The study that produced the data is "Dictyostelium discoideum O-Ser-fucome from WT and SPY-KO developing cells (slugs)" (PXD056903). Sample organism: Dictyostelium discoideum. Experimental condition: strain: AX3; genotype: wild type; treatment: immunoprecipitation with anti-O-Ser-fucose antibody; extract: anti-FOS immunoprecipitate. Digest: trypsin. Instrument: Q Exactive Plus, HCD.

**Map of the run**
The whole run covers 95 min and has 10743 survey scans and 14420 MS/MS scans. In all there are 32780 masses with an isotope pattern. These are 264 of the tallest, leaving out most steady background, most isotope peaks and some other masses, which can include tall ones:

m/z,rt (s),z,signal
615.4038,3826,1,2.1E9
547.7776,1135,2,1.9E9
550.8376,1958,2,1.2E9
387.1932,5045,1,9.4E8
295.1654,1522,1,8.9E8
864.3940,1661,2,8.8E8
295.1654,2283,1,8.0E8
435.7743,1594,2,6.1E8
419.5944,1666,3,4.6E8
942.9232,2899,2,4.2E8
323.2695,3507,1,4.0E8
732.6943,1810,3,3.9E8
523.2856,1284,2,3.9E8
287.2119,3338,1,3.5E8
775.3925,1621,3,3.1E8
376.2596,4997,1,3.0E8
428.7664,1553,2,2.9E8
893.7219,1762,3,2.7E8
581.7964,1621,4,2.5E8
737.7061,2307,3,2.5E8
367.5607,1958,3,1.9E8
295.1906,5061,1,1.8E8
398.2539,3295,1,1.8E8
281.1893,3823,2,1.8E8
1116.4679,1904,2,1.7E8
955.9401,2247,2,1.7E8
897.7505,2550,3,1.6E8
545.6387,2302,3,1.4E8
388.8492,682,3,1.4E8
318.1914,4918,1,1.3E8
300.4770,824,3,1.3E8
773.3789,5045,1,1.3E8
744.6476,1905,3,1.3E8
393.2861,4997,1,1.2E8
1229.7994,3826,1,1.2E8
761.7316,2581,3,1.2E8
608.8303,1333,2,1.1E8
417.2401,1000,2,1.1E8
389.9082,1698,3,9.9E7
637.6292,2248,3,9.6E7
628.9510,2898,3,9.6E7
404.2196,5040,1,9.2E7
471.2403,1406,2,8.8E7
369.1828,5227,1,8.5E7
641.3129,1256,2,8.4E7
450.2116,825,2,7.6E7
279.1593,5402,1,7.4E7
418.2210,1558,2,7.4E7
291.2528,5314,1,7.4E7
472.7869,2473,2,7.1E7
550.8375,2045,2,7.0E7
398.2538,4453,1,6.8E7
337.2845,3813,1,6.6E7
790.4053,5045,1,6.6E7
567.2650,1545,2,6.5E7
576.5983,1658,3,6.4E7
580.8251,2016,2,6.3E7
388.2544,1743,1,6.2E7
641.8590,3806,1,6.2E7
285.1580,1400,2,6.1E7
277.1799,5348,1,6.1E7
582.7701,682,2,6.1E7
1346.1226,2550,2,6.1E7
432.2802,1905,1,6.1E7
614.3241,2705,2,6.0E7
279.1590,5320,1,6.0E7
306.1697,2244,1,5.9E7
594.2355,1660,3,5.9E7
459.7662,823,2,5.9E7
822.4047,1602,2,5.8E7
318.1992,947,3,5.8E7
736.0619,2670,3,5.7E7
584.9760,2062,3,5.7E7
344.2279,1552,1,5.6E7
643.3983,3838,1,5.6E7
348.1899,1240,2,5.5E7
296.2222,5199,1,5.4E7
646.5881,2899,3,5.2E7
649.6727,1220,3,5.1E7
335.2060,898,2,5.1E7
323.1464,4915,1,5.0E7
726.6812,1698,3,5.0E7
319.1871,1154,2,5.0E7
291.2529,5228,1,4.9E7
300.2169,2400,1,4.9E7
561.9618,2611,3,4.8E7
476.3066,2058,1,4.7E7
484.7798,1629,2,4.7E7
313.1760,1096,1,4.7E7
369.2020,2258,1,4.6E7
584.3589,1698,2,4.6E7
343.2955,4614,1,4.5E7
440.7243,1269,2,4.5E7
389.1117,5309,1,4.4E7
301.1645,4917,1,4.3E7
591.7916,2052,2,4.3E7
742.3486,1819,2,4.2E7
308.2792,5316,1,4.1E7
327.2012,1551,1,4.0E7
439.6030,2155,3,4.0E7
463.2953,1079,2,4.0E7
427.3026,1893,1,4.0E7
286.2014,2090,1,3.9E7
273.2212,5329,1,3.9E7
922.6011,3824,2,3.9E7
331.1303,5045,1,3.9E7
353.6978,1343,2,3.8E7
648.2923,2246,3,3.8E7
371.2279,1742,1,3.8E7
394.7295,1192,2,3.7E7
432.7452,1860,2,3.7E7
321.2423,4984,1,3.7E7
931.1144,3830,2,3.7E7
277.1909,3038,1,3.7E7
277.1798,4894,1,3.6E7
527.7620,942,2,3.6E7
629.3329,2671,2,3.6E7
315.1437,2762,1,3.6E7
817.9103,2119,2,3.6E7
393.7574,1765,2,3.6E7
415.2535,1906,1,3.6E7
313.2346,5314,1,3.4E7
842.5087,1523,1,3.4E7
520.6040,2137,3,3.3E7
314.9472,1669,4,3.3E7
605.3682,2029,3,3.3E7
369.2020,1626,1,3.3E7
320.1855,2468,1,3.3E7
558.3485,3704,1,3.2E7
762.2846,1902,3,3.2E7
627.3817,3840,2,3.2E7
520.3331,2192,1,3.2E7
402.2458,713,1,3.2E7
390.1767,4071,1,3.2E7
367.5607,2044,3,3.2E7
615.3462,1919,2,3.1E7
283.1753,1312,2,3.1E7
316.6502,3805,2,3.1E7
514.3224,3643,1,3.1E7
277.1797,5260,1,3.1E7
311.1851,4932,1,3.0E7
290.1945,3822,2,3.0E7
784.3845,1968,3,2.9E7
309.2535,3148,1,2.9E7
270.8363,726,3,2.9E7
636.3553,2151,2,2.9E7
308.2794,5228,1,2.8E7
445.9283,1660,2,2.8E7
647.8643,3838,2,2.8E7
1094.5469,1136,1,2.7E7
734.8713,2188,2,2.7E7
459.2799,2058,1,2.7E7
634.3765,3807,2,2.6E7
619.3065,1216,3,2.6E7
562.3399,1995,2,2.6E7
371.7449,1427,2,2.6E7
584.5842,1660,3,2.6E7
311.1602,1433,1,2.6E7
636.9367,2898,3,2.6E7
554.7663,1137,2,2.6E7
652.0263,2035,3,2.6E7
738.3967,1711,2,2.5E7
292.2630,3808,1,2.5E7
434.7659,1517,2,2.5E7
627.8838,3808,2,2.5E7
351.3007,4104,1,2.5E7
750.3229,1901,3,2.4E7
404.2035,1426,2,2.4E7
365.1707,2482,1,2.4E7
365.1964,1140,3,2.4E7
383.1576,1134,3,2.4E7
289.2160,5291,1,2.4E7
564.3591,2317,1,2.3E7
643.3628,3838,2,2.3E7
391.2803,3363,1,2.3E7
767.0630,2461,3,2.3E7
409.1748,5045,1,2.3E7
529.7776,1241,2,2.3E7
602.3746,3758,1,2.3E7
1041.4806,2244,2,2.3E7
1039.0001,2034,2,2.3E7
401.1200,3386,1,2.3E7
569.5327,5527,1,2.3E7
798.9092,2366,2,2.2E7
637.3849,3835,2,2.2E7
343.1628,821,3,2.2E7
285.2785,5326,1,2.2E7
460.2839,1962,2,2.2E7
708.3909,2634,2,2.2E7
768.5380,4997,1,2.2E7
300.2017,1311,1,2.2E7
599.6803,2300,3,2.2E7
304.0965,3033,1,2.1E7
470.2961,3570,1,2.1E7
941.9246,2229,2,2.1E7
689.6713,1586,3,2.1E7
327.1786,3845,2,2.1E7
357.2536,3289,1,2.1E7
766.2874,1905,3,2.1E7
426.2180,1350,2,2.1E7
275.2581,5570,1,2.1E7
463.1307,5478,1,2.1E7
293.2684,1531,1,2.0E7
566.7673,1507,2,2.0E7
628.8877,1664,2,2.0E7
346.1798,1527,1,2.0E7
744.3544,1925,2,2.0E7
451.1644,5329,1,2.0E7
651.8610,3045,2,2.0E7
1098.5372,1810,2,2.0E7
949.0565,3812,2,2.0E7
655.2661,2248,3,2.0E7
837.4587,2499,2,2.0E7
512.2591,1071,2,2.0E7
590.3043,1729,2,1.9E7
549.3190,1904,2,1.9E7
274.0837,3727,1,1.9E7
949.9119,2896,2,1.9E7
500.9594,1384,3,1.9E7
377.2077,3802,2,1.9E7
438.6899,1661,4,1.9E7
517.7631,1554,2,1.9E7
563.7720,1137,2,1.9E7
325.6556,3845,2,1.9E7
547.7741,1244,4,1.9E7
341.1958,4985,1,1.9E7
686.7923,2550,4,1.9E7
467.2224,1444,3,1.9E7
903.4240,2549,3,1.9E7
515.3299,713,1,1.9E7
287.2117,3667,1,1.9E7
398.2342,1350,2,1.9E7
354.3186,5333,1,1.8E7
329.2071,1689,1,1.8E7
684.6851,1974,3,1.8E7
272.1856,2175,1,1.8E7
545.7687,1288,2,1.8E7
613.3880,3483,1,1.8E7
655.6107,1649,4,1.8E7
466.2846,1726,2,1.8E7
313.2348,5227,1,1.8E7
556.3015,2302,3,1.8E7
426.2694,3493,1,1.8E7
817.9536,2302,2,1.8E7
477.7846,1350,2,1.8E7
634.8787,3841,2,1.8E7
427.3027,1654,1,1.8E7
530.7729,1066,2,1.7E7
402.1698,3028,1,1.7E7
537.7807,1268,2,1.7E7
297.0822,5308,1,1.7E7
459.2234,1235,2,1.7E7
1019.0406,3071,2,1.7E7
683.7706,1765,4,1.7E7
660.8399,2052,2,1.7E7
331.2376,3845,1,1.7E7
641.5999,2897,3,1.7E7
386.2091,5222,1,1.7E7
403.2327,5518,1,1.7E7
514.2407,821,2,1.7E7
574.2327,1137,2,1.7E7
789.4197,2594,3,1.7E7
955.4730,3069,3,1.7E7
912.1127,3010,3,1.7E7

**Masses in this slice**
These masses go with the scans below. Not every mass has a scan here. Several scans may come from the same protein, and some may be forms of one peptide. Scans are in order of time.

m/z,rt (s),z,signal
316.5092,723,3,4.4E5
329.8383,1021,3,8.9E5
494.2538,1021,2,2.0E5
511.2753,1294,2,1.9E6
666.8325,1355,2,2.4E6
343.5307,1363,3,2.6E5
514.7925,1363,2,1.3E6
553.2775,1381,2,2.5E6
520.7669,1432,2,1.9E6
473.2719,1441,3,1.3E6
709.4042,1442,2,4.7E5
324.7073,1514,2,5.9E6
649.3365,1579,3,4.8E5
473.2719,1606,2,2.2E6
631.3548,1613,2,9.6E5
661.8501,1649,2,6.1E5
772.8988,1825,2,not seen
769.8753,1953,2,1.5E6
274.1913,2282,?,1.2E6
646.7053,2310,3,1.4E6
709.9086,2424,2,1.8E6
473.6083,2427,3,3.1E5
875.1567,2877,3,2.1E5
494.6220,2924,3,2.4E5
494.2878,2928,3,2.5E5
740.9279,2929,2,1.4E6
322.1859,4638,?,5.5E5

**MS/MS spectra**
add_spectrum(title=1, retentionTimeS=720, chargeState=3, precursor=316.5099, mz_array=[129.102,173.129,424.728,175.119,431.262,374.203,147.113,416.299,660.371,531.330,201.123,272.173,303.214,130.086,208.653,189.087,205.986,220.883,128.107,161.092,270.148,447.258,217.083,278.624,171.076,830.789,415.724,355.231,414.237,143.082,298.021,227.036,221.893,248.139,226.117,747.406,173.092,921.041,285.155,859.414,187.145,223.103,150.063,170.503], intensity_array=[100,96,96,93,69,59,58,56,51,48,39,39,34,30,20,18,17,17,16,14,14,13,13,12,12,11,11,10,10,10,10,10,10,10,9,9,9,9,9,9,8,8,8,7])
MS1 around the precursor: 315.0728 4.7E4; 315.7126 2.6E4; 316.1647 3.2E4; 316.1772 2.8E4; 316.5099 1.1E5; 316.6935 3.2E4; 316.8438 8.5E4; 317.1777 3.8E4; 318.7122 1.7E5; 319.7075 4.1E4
Leading candidate: VTSEDIKR, confident, 99%
Protein: Mitochondrial-processing peptidase subunit alpha-2 (mppA2, Q54F93)
Annotated peaks: [(175.12, "y1 +R"), (303.21, "y2 +K"), (416.30, "y3 +I"), (208.65, "y3²⁺"), (531.33, "y4 +D"), (660.37, "y5 +E"), (747.41, "y6 +S"), (374.20, "y6²⁺"), (424.73, "y7²⁺ +T"), (201.12, "b2 +VT"), (415.72, "y7-H2O²⁺"), (270.15, "b3-H2O"), (173.13, "a2"), (161.09, "int. TS-CO"), (171.08, "int. TS-H2O"), (189.09, "int. TS"), (217.08, "int. SE")]

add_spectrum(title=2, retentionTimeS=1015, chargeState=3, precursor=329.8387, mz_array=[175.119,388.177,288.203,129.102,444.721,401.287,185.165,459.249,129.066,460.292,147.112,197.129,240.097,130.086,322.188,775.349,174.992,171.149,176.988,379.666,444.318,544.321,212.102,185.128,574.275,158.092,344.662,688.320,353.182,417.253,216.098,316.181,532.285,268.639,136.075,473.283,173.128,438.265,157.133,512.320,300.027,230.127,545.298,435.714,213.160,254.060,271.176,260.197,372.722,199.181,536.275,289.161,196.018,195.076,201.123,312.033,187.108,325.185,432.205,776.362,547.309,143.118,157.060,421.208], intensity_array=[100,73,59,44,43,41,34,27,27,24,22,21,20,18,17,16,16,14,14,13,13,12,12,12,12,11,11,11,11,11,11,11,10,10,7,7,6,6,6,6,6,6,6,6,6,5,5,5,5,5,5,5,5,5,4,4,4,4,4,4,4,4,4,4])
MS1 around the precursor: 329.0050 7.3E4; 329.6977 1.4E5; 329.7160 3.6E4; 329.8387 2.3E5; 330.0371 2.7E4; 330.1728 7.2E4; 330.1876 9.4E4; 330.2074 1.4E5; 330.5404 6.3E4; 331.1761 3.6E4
Leading candidate: VLSNDHFR, confident, 99%
Protein: Large ribosomal subunit protein eL13 (rpl13, Q54E20)
Annotated peaks: [(175.12, "y1 +R"), (322.19, "y2 +F"), (459.25, "y3 +H"), (230.13, "y3²⁺"), (574.28, "y4 +D"), (688.32, "y5 +N"), (344.66, "y5²⁺"), (775.35, "y6 +S"), (388.18, "y6²⁺"), (444.72, "y7²⁺ +L"), (213.16, "b2 +VL"), (158.09, "y1-NH3"), (379.67, "y6-NH3²⁺"), (435.71, "y7-H2O²⁺"), (185.17, "a2"), (173.13, "int. LS-CO"), (201.12, "int. LS")]

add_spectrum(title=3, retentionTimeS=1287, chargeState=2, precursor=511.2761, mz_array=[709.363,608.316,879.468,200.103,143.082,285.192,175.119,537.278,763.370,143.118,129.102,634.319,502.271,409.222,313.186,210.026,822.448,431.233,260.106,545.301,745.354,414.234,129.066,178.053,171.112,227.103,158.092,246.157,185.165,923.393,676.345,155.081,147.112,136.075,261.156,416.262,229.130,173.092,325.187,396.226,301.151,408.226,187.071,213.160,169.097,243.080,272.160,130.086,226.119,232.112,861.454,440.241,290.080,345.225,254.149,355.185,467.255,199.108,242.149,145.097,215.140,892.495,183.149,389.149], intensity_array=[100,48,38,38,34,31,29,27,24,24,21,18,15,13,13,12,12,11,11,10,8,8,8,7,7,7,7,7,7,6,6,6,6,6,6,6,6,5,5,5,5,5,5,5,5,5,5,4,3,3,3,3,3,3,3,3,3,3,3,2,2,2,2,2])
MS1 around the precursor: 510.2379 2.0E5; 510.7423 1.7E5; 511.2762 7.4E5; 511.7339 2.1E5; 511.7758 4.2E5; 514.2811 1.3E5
Leading candidate: AAGLTAQYAR, confident, 99%
Protein: Large ribosomal subunit protein eL13 (rpl13, Q54E20)
Annotated peaks: [(175.12, "y1 +R"), (246.16, "y2 +A"), (409.22, "y3 +Y"), (537.28, "y4 +Q"), (608.32, "y5 +A"), (709.36, "y6 +T"), (355.19, "y6²⁺"), (822.45, "y7 +L"), (879.47, "y8 +G"), (440.24, "y8²⁺"), (143.08, "b2 +AA"), (200.10, "b3 +G"), (313.19, "b4 +L"), (414.23, "b5 +T"), (158.09, "y1-NH3"), (229.13, "y2-NH3"), (861.45, "y8-H2O"), (431.23, "y8-H2O²⁺"), (396.23, "b5-H2O"), (285.19, "a4"), (502.27, "prec-H2O²⁺"), (129.07, "int. AG"), (143.12, "int. GL-CO"), (145.10, "int. TA-CO"), (155.08, "int. TA-H2O"), (171.11, "int. GL"), (173.09, "int. TA"), (215.14, "int. LT"), (242.15, "int. AGL"), (254.15, "int. GLT-H2O"), (272.16, "int. GLT"), (301.15, "int. TAQ"), (136.08, "Imm-Y")]

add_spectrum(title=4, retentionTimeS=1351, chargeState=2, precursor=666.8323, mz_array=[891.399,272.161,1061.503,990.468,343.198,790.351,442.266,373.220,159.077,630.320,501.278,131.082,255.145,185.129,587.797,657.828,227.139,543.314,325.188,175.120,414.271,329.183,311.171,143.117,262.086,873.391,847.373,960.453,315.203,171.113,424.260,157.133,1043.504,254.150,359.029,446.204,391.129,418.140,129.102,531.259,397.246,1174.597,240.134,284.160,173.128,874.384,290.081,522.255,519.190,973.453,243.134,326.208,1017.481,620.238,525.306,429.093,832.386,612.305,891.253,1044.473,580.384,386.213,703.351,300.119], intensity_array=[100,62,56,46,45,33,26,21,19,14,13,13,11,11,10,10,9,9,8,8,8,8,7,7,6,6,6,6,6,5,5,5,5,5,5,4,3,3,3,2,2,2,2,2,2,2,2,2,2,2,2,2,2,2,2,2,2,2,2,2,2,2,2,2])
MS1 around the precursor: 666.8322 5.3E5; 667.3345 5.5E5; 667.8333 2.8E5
Leading candidate: SAIAVTC(cam)EQTPR, confident, 99%
Protein: Large ribosomal subunit protein eL13 (rpl13, Q54E20)
Annotated peaks: [(175.12, "y1 +R"), (373.22, "y3 +TP"), (501.28, "y4 +Q"), (630.32, "y5 +E"), (790.35, "y6 +C(cam)"), (891.40, "y7 +T"), (446.20, "y7²⁺"), (990.47, "y8 +V"), (531.26, "y9²⁺ +A"), (1174.60, "y10 +I"), (587.80, "y10²⁺"), (159.08, "b2 +SA"), (272.16, "b3 +I"), (343.20, "b4 +A"), (442.27, "b5 +V"), (543.31, "b6 +T"), (703.35, "b7 +C(cam)"), (832.39, "b8 +E"), (960.45, "b9 +Q"), (1061.50, "b10 +T"), (255.15, "y2-NH3"), (612.31, "y5-H2O"), (873.39, "y7-H2O"), (1043.50, "y9-H2O"), (522.26, "y9-H2O²⁺"), (254.15, "b3-H2O"), (325.19, "b4-H2O"), (424.26, "b5-H2O"), (525.31, "b6-H2O"), (1044.47, "b10-NH3"), (131.08, "a2"), (315.20, "a4"), (414.27, "a5"), (657.83, "prec-H2O²⁺"), (143.12, "int. AV-CO"), (157.13, "int. AI-CO"), (171.11, "int. AV"), (185.13, "int. AI"), (262.09, "int. TC(cam)"), (290.08, "int. C(cam)E"), (391.13, "int. TC(cam)E"), (418.14, "int. C(cam)EQ"), (519.19, "int. TC(cam)EQ")]

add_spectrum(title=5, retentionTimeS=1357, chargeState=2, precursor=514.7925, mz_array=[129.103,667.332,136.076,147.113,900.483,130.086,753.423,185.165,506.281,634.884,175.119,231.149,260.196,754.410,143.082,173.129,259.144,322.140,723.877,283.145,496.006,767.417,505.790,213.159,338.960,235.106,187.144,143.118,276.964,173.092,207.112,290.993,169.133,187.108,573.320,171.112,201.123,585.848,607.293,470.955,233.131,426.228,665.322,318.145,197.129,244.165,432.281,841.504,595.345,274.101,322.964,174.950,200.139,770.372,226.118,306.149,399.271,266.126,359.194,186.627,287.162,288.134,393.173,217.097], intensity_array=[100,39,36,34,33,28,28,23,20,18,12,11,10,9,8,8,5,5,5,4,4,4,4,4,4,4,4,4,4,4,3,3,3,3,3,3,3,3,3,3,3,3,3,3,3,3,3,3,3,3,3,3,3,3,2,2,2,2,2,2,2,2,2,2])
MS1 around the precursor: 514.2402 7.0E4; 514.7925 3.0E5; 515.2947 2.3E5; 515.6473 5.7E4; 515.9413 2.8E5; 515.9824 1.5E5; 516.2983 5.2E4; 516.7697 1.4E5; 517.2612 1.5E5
Leading candidate: KFSAYATLK, confident, 99%
Protein: Large ribosomal subunit protein eL13 (rpl13, Q54E20)
Annotated peaks: [(147.11, "y1 +K"), (260.20, "y2 +L"), (432.28, "y4 +AT"), (595.35, "y5 +Y"), (900.48, "y8 +FSA"), (129.10, "y1-H2O"), (130.09, "y1-NH3"), (259.14, "b2-NH3"), (505.79, "prec-H2O²⁺"), (506.28, "prec-NH3²⁺"), (322.14, "int. SAY"), (136.08, "Imm-Y")]

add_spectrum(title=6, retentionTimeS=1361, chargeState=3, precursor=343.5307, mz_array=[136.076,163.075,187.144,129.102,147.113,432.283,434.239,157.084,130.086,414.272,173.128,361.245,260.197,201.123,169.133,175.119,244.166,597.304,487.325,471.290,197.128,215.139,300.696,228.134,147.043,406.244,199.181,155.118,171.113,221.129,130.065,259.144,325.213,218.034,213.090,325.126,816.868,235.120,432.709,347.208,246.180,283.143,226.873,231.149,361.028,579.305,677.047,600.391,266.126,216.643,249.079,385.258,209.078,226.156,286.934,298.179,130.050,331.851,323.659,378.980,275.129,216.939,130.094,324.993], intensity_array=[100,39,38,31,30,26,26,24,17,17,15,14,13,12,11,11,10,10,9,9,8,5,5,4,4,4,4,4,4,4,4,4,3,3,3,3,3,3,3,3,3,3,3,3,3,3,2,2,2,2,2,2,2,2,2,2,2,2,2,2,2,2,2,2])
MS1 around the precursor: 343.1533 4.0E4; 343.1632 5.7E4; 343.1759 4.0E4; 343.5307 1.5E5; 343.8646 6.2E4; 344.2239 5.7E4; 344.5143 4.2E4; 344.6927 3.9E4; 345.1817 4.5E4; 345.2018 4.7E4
Same neutral mass as scan 5, in a different charge state and at about the same time. Recurring here: scan 5's y1, y2 and y4.
Leading candidate: KFSAYATLK, confident, 99%
Protein: Large ribosomal subunit protein eL13 (rpl13, Q54E20)
Annotated peaks: [(147.11, "y1 +K"), (260.20, "y2 +L"), (361.25, "y3 +T"), (432.28, "y4 +A"), (216.64, "y4²⁺"), (298.18, "y5²⁺ +Y"), (434.24, "b4"), (597.30, "b5 +Y"), (129.10, "y1-H2O"), (130.09, "y1-NH3"), (414.27, "y4-H2O"), (259.14, "b2-NH3"), (406.24, "a4"), (187.14, "int. TL-CO"), (197.13, "int. TL-H2O"), (215.14, "int. TL"), (136.08, "Imm-Y")]

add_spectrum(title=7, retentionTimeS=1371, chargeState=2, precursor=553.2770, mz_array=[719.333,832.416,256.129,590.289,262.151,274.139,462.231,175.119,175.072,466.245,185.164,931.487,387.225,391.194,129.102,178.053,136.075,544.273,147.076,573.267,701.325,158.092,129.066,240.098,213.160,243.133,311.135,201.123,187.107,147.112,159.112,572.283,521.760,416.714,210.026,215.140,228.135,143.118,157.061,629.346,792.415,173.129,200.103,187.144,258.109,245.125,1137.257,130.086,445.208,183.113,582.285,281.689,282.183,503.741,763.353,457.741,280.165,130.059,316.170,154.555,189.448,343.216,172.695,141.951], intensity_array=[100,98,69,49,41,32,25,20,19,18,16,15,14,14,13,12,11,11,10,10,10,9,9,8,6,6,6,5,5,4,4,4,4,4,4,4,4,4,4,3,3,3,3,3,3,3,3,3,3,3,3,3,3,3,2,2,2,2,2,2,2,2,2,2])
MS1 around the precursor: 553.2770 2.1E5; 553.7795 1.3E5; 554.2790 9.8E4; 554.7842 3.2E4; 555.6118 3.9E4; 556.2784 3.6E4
Leading candidate: SSVLEQAESR, confident, 99%
Protein: Mitochondrial-processing peptidase subunit alpha-2 (mppA2, Q54F93)
Annotated peaks: [(175.12, "y1 +R"), (262.15, "y2 +S"), (391.19, "y3 +E"), (462.23, "y4 +A"), (590.29, "y5 +Q"), (719.33, "y6 +E"), (832.42, "y7 +L"), (416.71, "y7²⁺"), (931.49, "y8 +V"), (466.25, "y8²⁺"), (175.07, "b2 +SS"), (274.14, "b3 +V"), (387.23, "b4 +L"), (158.09, "y1-NH3"), (245.13, "y2-NH3"), (445.21, "y4-NH3"), (572.28, "y5-H2O"), (573.27, "y5-NH3"), (701.33, "y6-H2O"), (157.06, "b2-H2O"), (256.13, "b3-H2O"), (147.08, "a2"), (544.27, "prec-H2O²⁺"), (159.11, "int. SV-CO"), (185.16, "int. VL-CO"), (187.11, "int. SV"), (200.10, "int. QA"), (213.16, "int. VL"), (215.14, "int. LE-CO"), (240.10, "int. EQ-H2O"), (243.13, "int. LE"), (258.11, "int. EQ")]

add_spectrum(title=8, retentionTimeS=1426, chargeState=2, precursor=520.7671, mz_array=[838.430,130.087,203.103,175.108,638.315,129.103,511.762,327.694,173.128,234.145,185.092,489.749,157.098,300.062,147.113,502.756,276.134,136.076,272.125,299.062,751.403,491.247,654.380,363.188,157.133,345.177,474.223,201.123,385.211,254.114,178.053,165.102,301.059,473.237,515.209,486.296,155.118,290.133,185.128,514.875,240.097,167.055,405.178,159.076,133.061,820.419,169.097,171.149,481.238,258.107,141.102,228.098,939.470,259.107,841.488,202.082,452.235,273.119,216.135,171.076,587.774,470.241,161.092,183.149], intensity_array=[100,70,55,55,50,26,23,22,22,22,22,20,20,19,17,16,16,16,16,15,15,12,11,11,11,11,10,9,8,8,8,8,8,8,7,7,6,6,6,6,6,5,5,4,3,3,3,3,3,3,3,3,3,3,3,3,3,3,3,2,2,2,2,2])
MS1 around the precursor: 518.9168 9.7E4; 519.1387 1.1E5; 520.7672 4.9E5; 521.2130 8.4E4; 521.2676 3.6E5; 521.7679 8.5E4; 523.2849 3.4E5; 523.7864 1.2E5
Leading candidate: TTSIFQESK, confident, 99%
Protein: Mitochondrial-processing peptidase subunit alpha-2 (mppA2, Q54F93)
Annotated peaks: [(147.11, "y1 +K"), (234.15, "y2 +S"), (363.19, "y3 +E"), (491.25, "y4 +Q"), (638.32, "y5 +F"), (751.40, "y6 +I"), (838.43, "y7 +S"), (470.24, "y8²⁺ +T"), (203.10, "b2 +TT"), (290.13, "b3 +S"), (129.10, "y1-H2O"), (130.09, "y1-NH3"), (216.14, "y2-H2O"), (345.18, "y3-H2O"), (473.24, "y4-H2O"), (474.22, "y4-NH3"), (820.42, "y7-H2O"), (185.09, "b2-H2O"), (272.13, "b3-H2O"), (385.21, "b4-H2O"), (175.11, "a2"), (511.76, "prec-H2O²⁺"), (173.13, "int. SI-CO"), (201.12, "int. SI"), (240.10, "int. QE-H2O"), (258.11, "int. QE"), (276.13, "int. FQ"), (405.18, "int. FQE")]

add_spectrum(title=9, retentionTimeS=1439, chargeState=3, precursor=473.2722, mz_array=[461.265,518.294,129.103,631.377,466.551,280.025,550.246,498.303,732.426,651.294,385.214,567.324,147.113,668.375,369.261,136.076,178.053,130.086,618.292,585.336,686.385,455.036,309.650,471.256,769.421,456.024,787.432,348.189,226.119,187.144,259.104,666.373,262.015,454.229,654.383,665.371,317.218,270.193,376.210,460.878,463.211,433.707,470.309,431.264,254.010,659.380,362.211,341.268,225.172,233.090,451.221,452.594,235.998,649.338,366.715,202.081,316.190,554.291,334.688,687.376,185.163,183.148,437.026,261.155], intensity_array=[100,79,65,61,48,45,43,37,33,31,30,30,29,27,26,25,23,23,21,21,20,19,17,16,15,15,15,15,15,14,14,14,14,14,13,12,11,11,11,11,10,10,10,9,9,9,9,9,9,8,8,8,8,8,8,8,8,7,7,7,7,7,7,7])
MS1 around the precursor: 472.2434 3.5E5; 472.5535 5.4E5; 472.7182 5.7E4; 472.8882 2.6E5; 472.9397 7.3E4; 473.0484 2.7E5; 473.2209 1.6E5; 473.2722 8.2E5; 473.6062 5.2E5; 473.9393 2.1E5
Leading candidate: RIVESTTLSNGLK, confident, 99%
Protein: Mitochondrial-processing peptidase subunit alpha-2 (mppA2, Q54F93)
Annotated peaks: [(147.11, "y1 +K"), (317.22, "y3 +GL"), (431.26, "y4 +N"), (518.29, "y5 +S"), (631.38, "y6 +L"), (316.19, "y6²⁺"), (732.43, "y7 +T"), (366.72, "y7²⁺"), (270.19, "b2 +RI"), (369.26, "b3 +V"), (498.30, "b4 +E"), (585.34, "b5 +S"), (686.39, "b6 +T"), (787.43, "b7 +T"), (129.10, "y1-H2O"), (130.09, "y1-NH3"), (567.32, "b5-H2O"), (668.38, "b6-H2O"), (334.69, "b6-H2O²⁺"), (769.42, "b7-H2O"), (385.21, "b7-H2O²⁺"), (341.27, "a3"), (470.31, "a4"), (259.10, "int. SNG")]

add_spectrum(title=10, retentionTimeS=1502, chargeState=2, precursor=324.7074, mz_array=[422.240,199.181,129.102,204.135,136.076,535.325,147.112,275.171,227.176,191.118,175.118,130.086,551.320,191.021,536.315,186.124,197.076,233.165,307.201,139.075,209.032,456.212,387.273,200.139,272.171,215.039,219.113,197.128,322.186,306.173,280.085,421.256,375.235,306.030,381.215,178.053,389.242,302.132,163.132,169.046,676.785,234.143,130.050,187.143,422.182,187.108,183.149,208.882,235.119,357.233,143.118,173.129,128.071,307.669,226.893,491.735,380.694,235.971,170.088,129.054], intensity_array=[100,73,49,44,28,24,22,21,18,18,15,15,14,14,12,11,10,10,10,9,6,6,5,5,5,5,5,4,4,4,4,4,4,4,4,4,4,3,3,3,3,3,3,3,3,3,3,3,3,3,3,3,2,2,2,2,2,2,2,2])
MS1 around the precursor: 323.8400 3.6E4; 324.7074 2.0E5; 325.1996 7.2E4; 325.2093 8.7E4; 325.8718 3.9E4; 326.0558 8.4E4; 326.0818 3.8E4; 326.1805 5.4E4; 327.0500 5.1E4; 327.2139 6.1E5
Leading candidate: no confident match

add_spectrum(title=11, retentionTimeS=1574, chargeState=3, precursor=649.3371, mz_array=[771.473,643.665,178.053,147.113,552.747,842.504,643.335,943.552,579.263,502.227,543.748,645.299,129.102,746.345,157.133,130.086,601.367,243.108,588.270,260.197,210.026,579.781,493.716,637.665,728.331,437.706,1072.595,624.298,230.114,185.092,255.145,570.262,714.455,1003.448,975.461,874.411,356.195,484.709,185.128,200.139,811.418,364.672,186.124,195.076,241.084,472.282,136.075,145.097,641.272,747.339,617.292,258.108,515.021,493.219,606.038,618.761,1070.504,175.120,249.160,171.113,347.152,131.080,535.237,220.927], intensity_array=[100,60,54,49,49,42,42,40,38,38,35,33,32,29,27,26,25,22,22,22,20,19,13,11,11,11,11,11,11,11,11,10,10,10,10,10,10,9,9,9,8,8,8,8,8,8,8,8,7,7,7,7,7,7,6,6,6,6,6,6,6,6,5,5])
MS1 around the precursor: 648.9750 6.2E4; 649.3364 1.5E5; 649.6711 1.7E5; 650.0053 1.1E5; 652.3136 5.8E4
Leading candidate: TGSRNETQETAGLNQVLK, confident, 99%
Protein: Mitochondrial-processing peptidase subunit alpha-2 (mppA2, Q54F93)
Annotated peaks: [(147.11, "y1 +K"), (260.20, "y2 +L"), (601.37, "y5 +NQV"), (714.46, "y6 +L"), (771.47, "y7 +G"), (842.50, "y8 +A"), (943.55, "y9 +T"), (472.28, "y9²⁺"), (1072.60, "y10 +E"), (645.30, "b6"), (746.35, "b7 +T"), (874.41, "b8 +Q"), (437.71, "b8²⁺"), (1003.45, "b9 +E"), (502.23, "b9²⁺"), (552.75, "b10²⁺ +T"), (588.27, "b11²⁺ +A"), (129.10, "y1-H2O"), (130.09, "y1-NH3"), (728.33, "b7-H2O"), (364.67, "b7-H2O²⁺"), (493.22, "b9-H2O²⁺"), (493.72, "b9-NH3²⁺"), (543.75, "b10-H2O²⁺"), (579.26, "b11-H2O²⁺"), (131.08, "a2"), (643.34, "prec-H2O³⁺"), (643.67, "prec-NH3³⁺"), (171.11, "int. GL"), (230.11, "int. TQ"), (243.11, "int. NQ"), (258.11, "int. QE"), (356.20, "int. LNQ")]

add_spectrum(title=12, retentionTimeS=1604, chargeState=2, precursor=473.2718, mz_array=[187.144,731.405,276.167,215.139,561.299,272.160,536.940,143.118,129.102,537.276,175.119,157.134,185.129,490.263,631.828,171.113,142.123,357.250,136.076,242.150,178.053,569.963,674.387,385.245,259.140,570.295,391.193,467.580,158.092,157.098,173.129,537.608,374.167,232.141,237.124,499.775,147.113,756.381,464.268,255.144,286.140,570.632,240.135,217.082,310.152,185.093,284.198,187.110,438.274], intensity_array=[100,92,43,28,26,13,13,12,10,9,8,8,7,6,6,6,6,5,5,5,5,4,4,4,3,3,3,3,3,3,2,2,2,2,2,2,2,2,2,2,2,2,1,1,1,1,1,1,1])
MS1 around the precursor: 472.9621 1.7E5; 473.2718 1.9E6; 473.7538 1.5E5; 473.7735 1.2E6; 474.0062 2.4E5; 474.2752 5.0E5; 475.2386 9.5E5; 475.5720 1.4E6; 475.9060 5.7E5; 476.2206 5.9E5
Leading candidate: TIGIAVDTR, confident, 99%
Protein: Large ribosomal subunit protein eL13 (rpl13, Q54E20)
Annotated peaks: [(175.12, "y1 +R"), (276.17, "y2 +T"), (391.19, "y3 +D"), (490.26, "y4 +V"), (561.30, "y5 +A"), (674.39, "y6 +I"), (731.41, "y7 +G"), (215.14, "b2 +TI"), (272.16, "b3 +G"), (385.25, "b4 +I"), (158.09, "y1-NH3"), (259.14, "y2-NH3"), (374.17, "y3-NH3"), (237.12, "y4-NH3²⁺"), (438.27, "b5-H2O"), (187.14, "a2"), (357.25, "a4"), (464.27, "prec-H2O²⁺"), (143.12, "int. IG-CO"), (157.13, "int. IA-CO"), (171.11, "int. IG"), (185.13, "int. IA"), (217.08, "int. DT"), (242.15, "int. GIA"), (284.20, "int. IGI"), (286.14, "int. AVD")]

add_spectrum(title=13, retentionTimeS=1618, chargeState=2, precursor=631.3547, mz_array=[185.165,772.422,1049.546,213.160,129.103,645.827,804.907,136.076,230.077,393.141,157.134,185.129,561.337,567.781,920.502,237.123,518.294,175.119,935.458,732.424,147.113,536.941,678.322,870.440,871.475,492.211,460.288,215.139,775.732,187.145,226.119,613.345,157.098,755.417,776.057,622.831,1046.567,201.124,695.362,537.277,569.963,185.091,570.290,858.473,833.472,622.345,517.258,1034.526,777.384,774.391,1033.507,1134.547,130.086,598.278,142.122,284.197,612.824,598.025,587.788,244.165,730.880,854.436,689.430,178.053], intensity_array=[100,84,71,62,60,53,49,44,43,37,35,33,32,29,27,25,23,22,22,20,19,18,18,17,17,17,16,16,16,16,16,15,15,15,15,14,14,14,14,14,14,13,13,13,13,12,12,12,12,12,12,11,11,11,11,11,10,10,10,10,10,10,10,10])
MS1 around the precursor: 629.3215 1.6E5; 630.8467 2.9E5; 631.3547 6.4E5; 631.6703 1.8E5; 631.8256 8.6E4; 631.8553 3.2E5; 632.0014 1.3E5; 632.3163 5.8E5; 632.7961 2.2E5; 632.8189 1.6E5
Compared with scan 9, this peptide measures about 156.10 Da lighter. Recurring here: that scan's y1, y5 and y7. Moved by the same mass: that scan's b3 to 213.16 (b2 here).
Leading candidate: IVESTTLSNGLK, confident, 99%
Protein: Mitochondrial-processing peptidase subunit alpha-2 (mppA2, Q54F93)
Annotated peaks: [(147.11, "y1 +K"), (518.29, "y5"), (732.42, "y7 +TL"), (833.47, "y8 +T"), (920.50, "y9 +S"), (1049.55, "y10 +E"), (213.16, "b2 +IV"), (129.10, "y1-H2O"), (130.09, "y1-NH3"), (185.17, "a2"), (622.35, "prec-H2O²⁺")]

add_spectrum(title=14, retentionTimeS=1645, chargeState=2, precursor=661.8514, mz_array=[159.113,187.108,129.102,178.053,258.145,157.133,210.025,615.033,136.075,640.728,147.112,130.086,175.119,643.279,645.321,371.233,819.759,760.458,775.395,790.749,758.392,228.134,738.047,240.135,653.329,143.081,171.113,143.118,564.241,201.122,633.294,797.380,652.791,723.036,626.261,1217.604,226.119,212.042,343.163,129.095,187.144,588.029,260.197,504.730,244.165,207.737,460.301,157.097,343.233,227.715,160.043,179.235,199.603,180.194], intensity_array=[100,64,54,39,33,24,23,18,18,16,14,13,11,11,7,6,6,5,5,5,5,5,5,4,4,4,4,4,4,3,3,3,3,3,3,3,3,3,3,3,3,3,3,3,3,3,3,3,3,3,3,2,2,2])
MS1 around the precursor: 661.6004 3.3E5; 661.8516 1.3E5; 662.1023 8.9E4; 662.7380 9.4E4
Leading candidate: no reliable match

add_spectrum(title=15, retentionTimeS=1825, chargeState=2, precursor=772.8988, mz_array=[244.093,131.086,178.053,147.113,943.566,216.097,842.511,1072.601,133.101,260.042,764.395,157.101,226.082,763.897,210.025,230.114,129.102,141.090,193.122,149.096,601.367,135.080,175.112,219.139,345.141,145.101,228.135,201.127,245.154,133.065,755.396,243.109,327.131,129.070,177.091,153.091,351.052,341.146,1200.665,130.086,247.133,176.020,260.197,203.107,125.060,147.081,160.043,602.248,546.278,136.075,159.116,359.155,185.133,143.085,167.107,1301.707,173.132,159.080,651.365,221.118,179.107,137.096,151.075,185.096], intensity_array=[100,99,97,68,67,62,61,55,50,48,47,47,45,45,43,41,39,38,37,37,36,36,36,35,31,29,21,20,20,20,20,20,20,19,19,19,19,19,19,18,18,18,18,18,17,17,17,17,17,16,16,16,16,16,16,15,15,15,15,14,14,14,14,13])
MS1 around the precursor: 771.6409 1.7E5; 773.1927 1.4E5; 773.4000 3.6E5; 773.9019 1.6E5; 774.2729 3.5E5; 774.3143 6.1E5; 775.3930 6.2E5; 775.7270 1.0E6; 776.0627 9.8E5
Against scan 11, the neutral mass is about 401.21 Da lighter. Recurring here: scan 11's y1, y2, y5, y8, y9 and y10. Moved by the same mass: scan 11's b6 to 244.09 (b2 here), b7 to 345.14 (b3 here), b9 to 602.25 (b5 here).
Leading candidate: NETQETAGLNQVLK, confident, 99%
Protein: Mitochondrial-processing peptidase subunit alpha-2 (mppA2, Q54F93)
Annotated peaks: [(147.11, "y1 +K"), (260.20, "y2 +L"), (601.37, "y5 +NQV"), (842.51, "y8 +AGL"), (943.57, "y9 +T"), (1072.60, "y10 +E"), (1200.67, "y11 +Q"), (1301.71, "y12 +T"), (244.09, "b2 +NE"), (345.14, "b3 +T"), (602.25, "b5 +QE"), (129.10, "y1-H2O"), (130.09, "y1-NH3"), (226.08, "b2-H2O"), (327.13, "b3-H2O"), (216.10, "a2"), (763.90, "prec-H2O²⁺"), (230.11, "int. TAG"), (341.15, "int. ETQ-H2O"), (359.16, "int. ETQ"), (764.40, "prec-H2O²⁺ 13C")]

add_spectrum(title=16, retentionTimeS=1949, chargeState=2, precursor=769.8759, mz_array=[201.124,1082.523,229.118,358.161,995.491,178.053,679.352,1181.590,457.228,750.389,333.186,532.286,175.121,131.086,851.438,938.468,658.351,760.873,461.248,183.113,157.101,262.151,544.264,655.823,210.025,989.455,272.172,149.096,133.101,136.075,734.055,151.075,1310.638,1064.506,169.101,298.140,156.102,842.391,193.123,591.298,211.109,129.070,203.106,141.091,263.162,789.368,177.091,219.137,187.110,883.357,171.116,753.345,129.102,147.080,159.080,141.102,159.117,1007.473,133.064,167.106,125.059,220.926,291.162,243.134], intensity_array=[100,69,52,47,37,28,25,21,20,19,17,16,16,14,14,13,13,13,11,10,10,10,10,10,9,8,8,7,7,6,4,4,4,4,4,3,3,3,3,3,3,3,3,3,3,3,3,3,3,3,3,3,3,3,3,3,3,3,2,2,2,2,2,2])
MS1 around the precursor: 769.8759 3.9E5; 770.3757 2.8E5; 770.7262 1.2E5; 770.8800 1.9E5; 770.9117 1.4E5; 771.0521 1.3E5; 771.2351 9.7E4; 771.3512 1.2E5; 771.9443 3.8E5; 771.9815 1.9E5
Leading candidate: DIEVSGSTAFAQASR, confident, 99%
Protein: Mitochondrial-processing peptidase subunit alpha-2 (mppA2, Q54F93)
Annotated peaks: [(175.12, "y1 +R"), (262.15, "y2 +S"), (333.19, "y3 +A"), (461.25, "y4 +Q"), (532.29, "y5 +A"), (679.35, "y6 +F"), (750.39, "y7 +A"), (851.44, "y8 +T"), (938.47, "y9 +S"), (995.49, "y10 +G"), (1082.52, "y11 +S"), (1181.59, "y12 +V"), (591.30, "y12²⁺"), (1310.64, "y13 +E"), (655.82, "y13²⁺"), (229.12, "b2 +DI"), (358.16, "b3 +E"), (457.23, "b4 +V"), (544.26, "b5 +S"), (789.37, "b8 +GST"), (1007.47, "b10 +AF"), (1064.51, "y11-H2O"), (211.11, "b2-H2O"), (842.39, "b9-H2O"), (989.46, "b10-H2O"), (201.12, "a2"), (760.87, "prec-H2O²⁺"), (243.13, "int. IE")]

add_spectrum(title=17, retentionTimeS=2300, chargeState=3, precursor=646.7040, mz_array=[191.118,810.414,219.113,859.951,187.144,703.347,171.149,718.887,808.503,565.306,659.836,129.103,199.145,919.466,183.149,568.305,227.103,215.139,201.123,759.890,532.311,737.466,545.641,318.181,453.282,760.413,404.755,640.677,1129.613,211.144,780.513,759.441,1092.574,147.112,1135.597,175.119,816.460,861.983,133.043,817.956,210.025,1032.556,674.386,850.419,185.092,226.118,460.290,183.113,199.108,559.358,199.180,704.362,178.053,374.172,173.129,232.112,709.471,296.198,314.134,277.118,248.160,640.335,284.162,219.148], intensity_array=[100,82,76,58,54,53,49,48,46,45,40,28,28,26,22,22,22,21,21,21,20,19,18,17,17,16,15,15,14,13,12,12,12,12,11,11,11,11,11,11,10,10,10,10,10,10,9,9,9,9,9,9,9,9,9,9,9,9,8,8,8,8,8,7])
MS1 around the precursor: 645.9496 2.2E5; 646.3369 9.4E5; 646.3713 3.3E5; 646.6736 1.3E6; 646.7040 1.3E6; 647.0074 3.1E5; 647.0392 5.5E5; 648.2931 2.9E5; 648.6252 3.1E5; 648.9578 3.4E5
Leading candidate: TLGRPLVAPIC(cam)NLGNITK with an M+1 precursor, confident, 99%
Protein: Mitochondrial-processing peptidase subunit alpha-2 (mppA2, Q54F93)
Annotated peaks: [(147.11, "y1 +K"), (248.16, "y2 +T"), (532.31, "y5 +GNI"), (759.44, "y7 +NL"), (919.47, "y8 +C(cam)"), (1032.56, "y9 +I"), (1129.61, "y10 +P"), (565.31, "y10²⁺"), (861.98, "y16²⁺"), (215.14, "b2 +TL"), (737.47, "b7"), (808.50, "b8 +A"), (404.76, "b8²⁺"), (453.28, "b9²⁺ +P"), (129.10, "y1-H2O"), (187.14, "a2"), (709.47, "a7"), (780.51, "a8"), (133.04, "Imm-C(cam)")]

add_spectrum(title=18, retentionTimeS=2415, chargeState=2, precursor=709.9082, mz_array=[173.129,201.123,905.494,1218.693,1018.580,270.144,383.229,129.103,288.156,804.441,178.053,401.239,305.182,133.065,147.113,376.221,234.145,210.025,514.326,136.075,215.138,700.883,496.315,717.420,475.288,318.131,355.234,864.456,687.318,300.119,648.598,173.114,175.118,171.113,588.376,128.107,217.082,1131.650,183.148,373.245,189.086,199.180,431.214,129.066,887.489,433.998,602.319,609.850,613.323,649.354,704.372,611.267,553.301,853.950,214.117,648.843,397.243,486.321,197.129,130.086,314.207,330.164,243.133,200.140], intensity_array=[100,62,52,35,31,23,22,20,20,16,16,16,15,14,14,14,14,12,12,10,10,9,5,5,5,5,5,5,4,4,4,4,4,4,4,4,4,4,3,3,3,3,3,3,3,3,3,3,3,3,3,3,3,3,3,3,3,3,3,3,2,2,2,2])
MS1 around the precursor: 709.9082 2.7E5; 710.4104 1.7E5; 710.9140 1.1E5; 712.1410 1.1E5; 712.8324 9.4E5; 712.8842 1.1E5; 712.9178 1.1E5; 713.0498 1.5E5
Leading candidate: TVSLITSEIVAASK, confident, 99%
Protein: Mitochondrial-processing peptidase subunit alpha-2 (mppA2, Q54F93)
Annotated peaks: [(147.11, "y1 +K"), (234.15, "y2 +S"), (305.18, "y3 +A"), (376.22, "y4 +A"), (475.29, "y5 +V"), (588.38, "y6 +I"), (717.42, "y7 +E"), (804.44, "y8 +S"), (905.49, "y9 +T"), (1018.58, "y10 +I"), (1131.65, "y11 +L"), (1218.69, "y12 +S"), (609.85, "y12²⁺"), (201.12, "b2 +TV"), (288.16, "b3 +S"), (401.24, "b4 +L"), (514.33, "b5 +I"), (129.10, "y1-H2O"), (130.09, "y1-NH3"), (887.49, "y9-H2O"), (270.14, "b3-H2O"), (383.23, "b4-H2O"), (496.32, "b5-H2O"), (173.13, "a2"), (373.25, "a4"), (171.11, "int. VA"), (189.09, "int. TS"), (197.13, "int. IT-H2O"), (215.14, "int. IT"), (217.08, "int. SE"), (243.13, "int. EI"), (300.12, "int. TSE-H2O"), (314.21, "int. SLI"), (318.13, "int. TSE"), (330.16, "int. SEI"), (355.23, "int. IVAA"), (431.21, "int. ITSE")]

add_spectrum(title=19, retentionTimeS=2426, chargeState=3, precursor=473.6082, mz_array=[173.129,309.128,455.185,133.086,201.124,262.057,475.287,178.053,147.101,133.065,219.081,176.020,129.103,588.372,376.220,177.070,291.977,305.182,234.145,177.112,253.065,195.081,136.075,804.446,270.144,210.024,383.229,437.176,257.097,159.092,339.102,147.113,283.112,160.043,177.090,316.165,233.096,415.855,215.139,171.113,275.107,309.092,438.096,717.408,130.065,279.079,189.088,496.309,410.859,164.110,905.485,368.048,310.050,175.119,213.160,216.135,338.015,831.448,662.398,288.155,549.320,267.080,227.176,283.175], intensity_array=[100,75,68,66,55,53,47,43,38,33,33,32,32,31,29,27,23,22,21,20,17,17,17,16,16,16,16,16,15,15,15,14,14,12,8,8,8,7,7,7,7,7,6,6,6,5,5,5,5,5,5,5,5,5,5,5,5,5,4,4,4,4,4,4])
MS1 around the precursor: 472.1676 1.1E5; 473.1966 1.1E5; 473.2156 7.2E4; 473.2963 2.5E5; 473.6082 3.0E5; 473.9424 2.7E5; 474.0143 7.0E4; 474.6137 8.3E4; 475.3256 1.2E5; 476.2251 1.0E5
Same neutral mass as scan 18, at another charge and at about the same time. The peaks in common include that scan's y2, y3, y4, y5, y6, y7, y8 and y9.
Leading candidate: TVSLITSEIVAASK, confident, 99%
Protein: Mitochondrial-processing peptidase subunit alpha-2 (mppA2, Q54F93)
Annotated peaks: [(147.11, "y1 +K"), (234.15, "y2 +S"), (305.18, "y3 +A"), (376.22, "y4 +A"), (475.29, "y5 +V"), (588.37, "y6 +I"), (717.41, "y7 +E"), (804.45, "y8 +S"), (905.49, "y9 +T"), (201.12, "b2 +TV"), (288.16, "b3 +S"), (831.45, "b8"), (129.10, "y1-H2O"), (216.14, "y2-H2O"), (270.14, "b3-H2O"), (383.23, "b4-H2O"), (496.31, "b5-H2O"), (173.13, "a2")]

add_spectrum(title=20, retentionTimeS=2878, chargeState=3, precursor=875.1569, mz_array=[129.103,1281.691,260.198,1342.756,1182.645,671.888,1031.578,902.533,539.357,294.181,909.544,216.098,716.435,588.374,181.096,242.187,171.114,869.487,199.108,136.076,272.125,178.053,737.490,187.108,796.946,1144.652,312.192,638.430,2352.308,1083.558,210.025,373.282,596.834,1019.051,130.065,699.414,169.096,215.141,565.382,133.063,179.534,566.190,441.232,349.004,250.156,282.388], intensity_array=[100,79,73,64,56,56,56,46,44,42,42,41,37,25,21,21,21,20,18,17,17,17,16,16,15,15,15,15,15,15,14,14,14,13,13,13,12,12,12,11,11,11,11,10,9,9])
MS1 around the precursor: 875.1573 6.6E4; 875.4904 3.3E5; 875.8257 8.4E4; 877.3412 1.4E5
Leading candidate: KPTLVVVGDVSDAPTIESVQSQLKL, confident, 99%
Protein: Mitochondrial-processing peptidase subunit alpha-2 (mppA2, Q54F93)
Annotated peaks: [(260.20, "y2 +KL"), (373.28, "y3 +L"), (588.37, "y5 +SQ"), (716.44, "y6 +Q"), (902.53, "y8 +SV"), (1031.58, "y9 +E"), (1144.65, "y10 +I"), (1342.76, "y12 +PT"), (671.89, "y12²⁺"), (539.36, "b5"), (638.43, "b6 +V"), (737.49, "b7 +V"), (909.54, "b9 +GD"), (1281.69, "b13"), (796.95, "b16²⁺ +PTI"), (1182.65, "b23²⁺"), (242.19, "y2-H2O"), (699.41, "y6-NH3"), (596.83, "b12-H2O²⁺"), (869.49, "prec-NH3³⁺"), (169.10, "int. AP"), (171.11, "int. PT-CO"), (181.10, "int. PT-H2O"), (187.11, "int. VS"), (199.11, "int. PT"), (215.14, "int. TL"), (216.10, "int. QS"), (272.13, "int. VGD"), (294.18, "int. PTL-H2O"), (312.19, "int. PTL")]

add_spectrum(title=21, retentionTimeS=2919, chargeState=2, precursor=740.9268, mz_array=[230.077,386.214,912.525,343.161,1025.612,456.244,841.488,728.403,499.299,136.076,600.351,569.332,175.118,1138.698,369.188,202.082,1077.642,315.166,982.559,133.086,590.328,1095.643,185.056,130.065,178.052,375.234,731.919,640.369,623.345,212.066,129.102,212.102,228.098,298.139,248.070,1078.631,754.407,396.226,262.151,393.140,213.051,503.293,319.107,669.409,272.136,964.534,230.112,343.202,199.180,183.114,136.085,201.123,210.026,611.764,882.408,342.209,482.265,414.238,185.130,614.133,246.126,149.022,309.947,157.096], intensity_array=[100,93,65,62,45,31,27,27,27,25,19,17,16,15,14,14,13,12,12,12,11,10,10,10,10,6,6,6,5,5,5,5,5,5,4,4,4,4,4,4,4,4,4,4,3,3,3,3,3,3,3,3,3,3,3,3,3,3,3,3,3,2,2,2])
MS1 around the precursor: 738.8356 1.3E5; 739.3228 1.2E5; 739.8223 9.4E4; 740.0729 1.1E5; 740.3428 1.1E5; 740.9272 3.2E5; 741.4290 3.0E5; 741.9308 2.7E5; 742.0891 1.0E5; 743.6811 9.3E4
Leading candidate: DNLLIALQTLPNR, confident, 99%
Protein: Mitochondrial-processing peptidase subunit alpha-2 (mppA2, Q54F93)
Annotated peaks: [(175.12, "y1 +R"), (386.21, "y3 +PN"), (499.30, "y4 +L"), (600.35, "y5 +T"), (728.40, "y6 +Q"), (841.49, "y7 +L"), (912.53, "y8 +A"), (1025.61, "y9 +I"), (1138.70, "y10 +L"), (230.08, "b2 +DN"), (343.16, "b3 +L"), (456.24, "b4 +L"), (569.33, "b5 +I"), (640.37, "b6 +A"), (982.56, "b9 +LQT"), (1095.64, "b10 +L"), (272.14, "y2-NH3"), (369.19, "y3-NH3"), (212.07, "b2-H2O"), (213.05, "b2-NH3"), (623.35, "b6-NH3"), (964.53, "b9-H2O"), (1077.64, "b10-H2O"), (202.08, "a2"), (315.17, "a3"), (731.92, "prec-H2O²⁺"), (185.13, "int. IA"), (212.10, "int. PN"), (230.11, "int. QT"), (414.24, "int. ALQT")]

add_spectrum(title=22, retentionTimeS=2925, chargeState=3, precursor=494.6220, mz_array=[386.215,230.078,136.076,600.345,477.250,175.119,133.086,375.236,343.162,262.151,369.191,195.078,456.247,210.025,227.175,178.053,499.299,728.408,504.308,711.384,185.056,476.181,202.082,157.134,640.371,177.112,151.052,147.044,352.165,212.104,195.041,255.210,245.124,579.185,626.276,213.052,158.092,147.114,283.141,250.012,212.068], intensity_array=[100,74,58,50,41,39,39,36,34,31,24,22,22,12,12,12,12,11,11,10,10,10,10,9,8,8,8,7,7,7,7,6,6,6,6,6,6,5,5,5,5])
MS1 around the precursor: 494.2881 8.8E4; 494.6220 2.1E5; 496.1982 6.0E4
Leading candidate: DNLLIALQTLPNR with an M+1 precursor, confident, 99%
Protein: Mitochondrial-processing peptidase subunit alpha-2 (mppA2, Q54F93)
Annotated peaks: [(175.12, "y1 +R"), (386.22, "y3 +PN"), (499.30, "y4 +L"), (600.35, "y5 +T"), (728.41, "y6 +Q"), (230.08, "b2 +DN"), (343.16, "b3 +L"), (456.25, "b4 +L"), (640.37, "b6 +IA"), (158.09, "y1-NH3"), (369.19, "y3-NH3"), (711.38, "y6-NH3"), (504.31, "y9-H2O²⁺"), (212.07, "b2-H2O"), (213.05, "b2-NH3"), (202.08, "a2"), (212.10, "int. PN"), (227.18, "int. LL")]

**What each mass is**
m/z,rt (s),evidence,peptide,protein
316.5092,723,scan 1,VTSEDIKR,mppA2
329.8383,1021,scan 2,VLSNDHFR,rpl13
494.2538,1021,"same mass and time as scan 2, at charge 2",VLSNDHFR,rpl13
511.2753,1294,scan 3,AAGLTAQYAR,rpl13
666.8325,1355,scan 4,SAIAVTC(cam)EQTPR,rpl13
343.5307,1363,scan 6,KFSAYATLK,rpl13
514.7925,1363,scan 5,KFSAYATLK,rpl13
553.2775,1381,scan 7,SSVLEQAESR,mppA2
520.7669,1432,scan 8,TTSIFQESK,mppA2
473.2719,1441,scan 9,RIVESTTLSNGLK,mppA2
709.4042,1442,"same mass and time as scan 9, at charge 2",RIVESTTLSNGLK,mppA2
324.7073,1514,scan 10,unassigned,-
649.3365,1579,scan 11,TGSRNETQETAGLNQVLK,mppA2
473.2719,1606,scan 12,TIGIAVDTR,rpl13
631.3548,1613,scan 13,IVESTTLSNGLK,mppA2
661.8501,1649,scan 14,unassigned,-
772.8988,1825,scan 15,NETQETAGLNQVLK,mppA2
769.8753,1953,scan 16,DIEVSGSTAFAQASR,mppA2
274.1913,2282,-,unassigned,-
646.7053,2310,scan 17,TLGRPLVAPIC(cam)NLGNITK with an M+1 precursor,mppA2
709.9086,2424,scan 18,TVSLITSEIVAASK,mppA2
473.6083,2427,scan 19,TVSLITSEIVAASK,mppA2
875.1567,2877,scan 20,KPTLVVVGDVSDAPTIESVQSQLKL,mppA2
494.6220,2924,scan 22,DNLLIALQTLPNR with an M+1 precursor,mppA2
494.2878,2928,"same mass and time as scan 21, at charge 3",DNLLIALQTLPNR,mppA2
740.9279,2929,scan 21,DNLLIALQTLPNR,mppA2
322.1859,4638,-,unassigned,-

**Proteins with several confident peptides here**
- Scans 1, 7, 8, 9, 11, 13, 15, 16, 17, 18, 19, 20, 21 and 22: 12 peptides of Mitochondrial-processing peptidase subunit alpha-2 (mppA2, Q54F93). These scans cover residues 11-32, 53-70, 88-115, 171-188, 338-351, 366-375, 405-412 and 421-445 of its 445 residues.
- Scans 2, 3, 4, 5, 6 and 12: 5 peptides of Large ribosomal subunit protein eL13 (rpl13, Q54E20). These scans cover residues 7-14, 81-99, 156-167 and 175-183 of its 209 residues.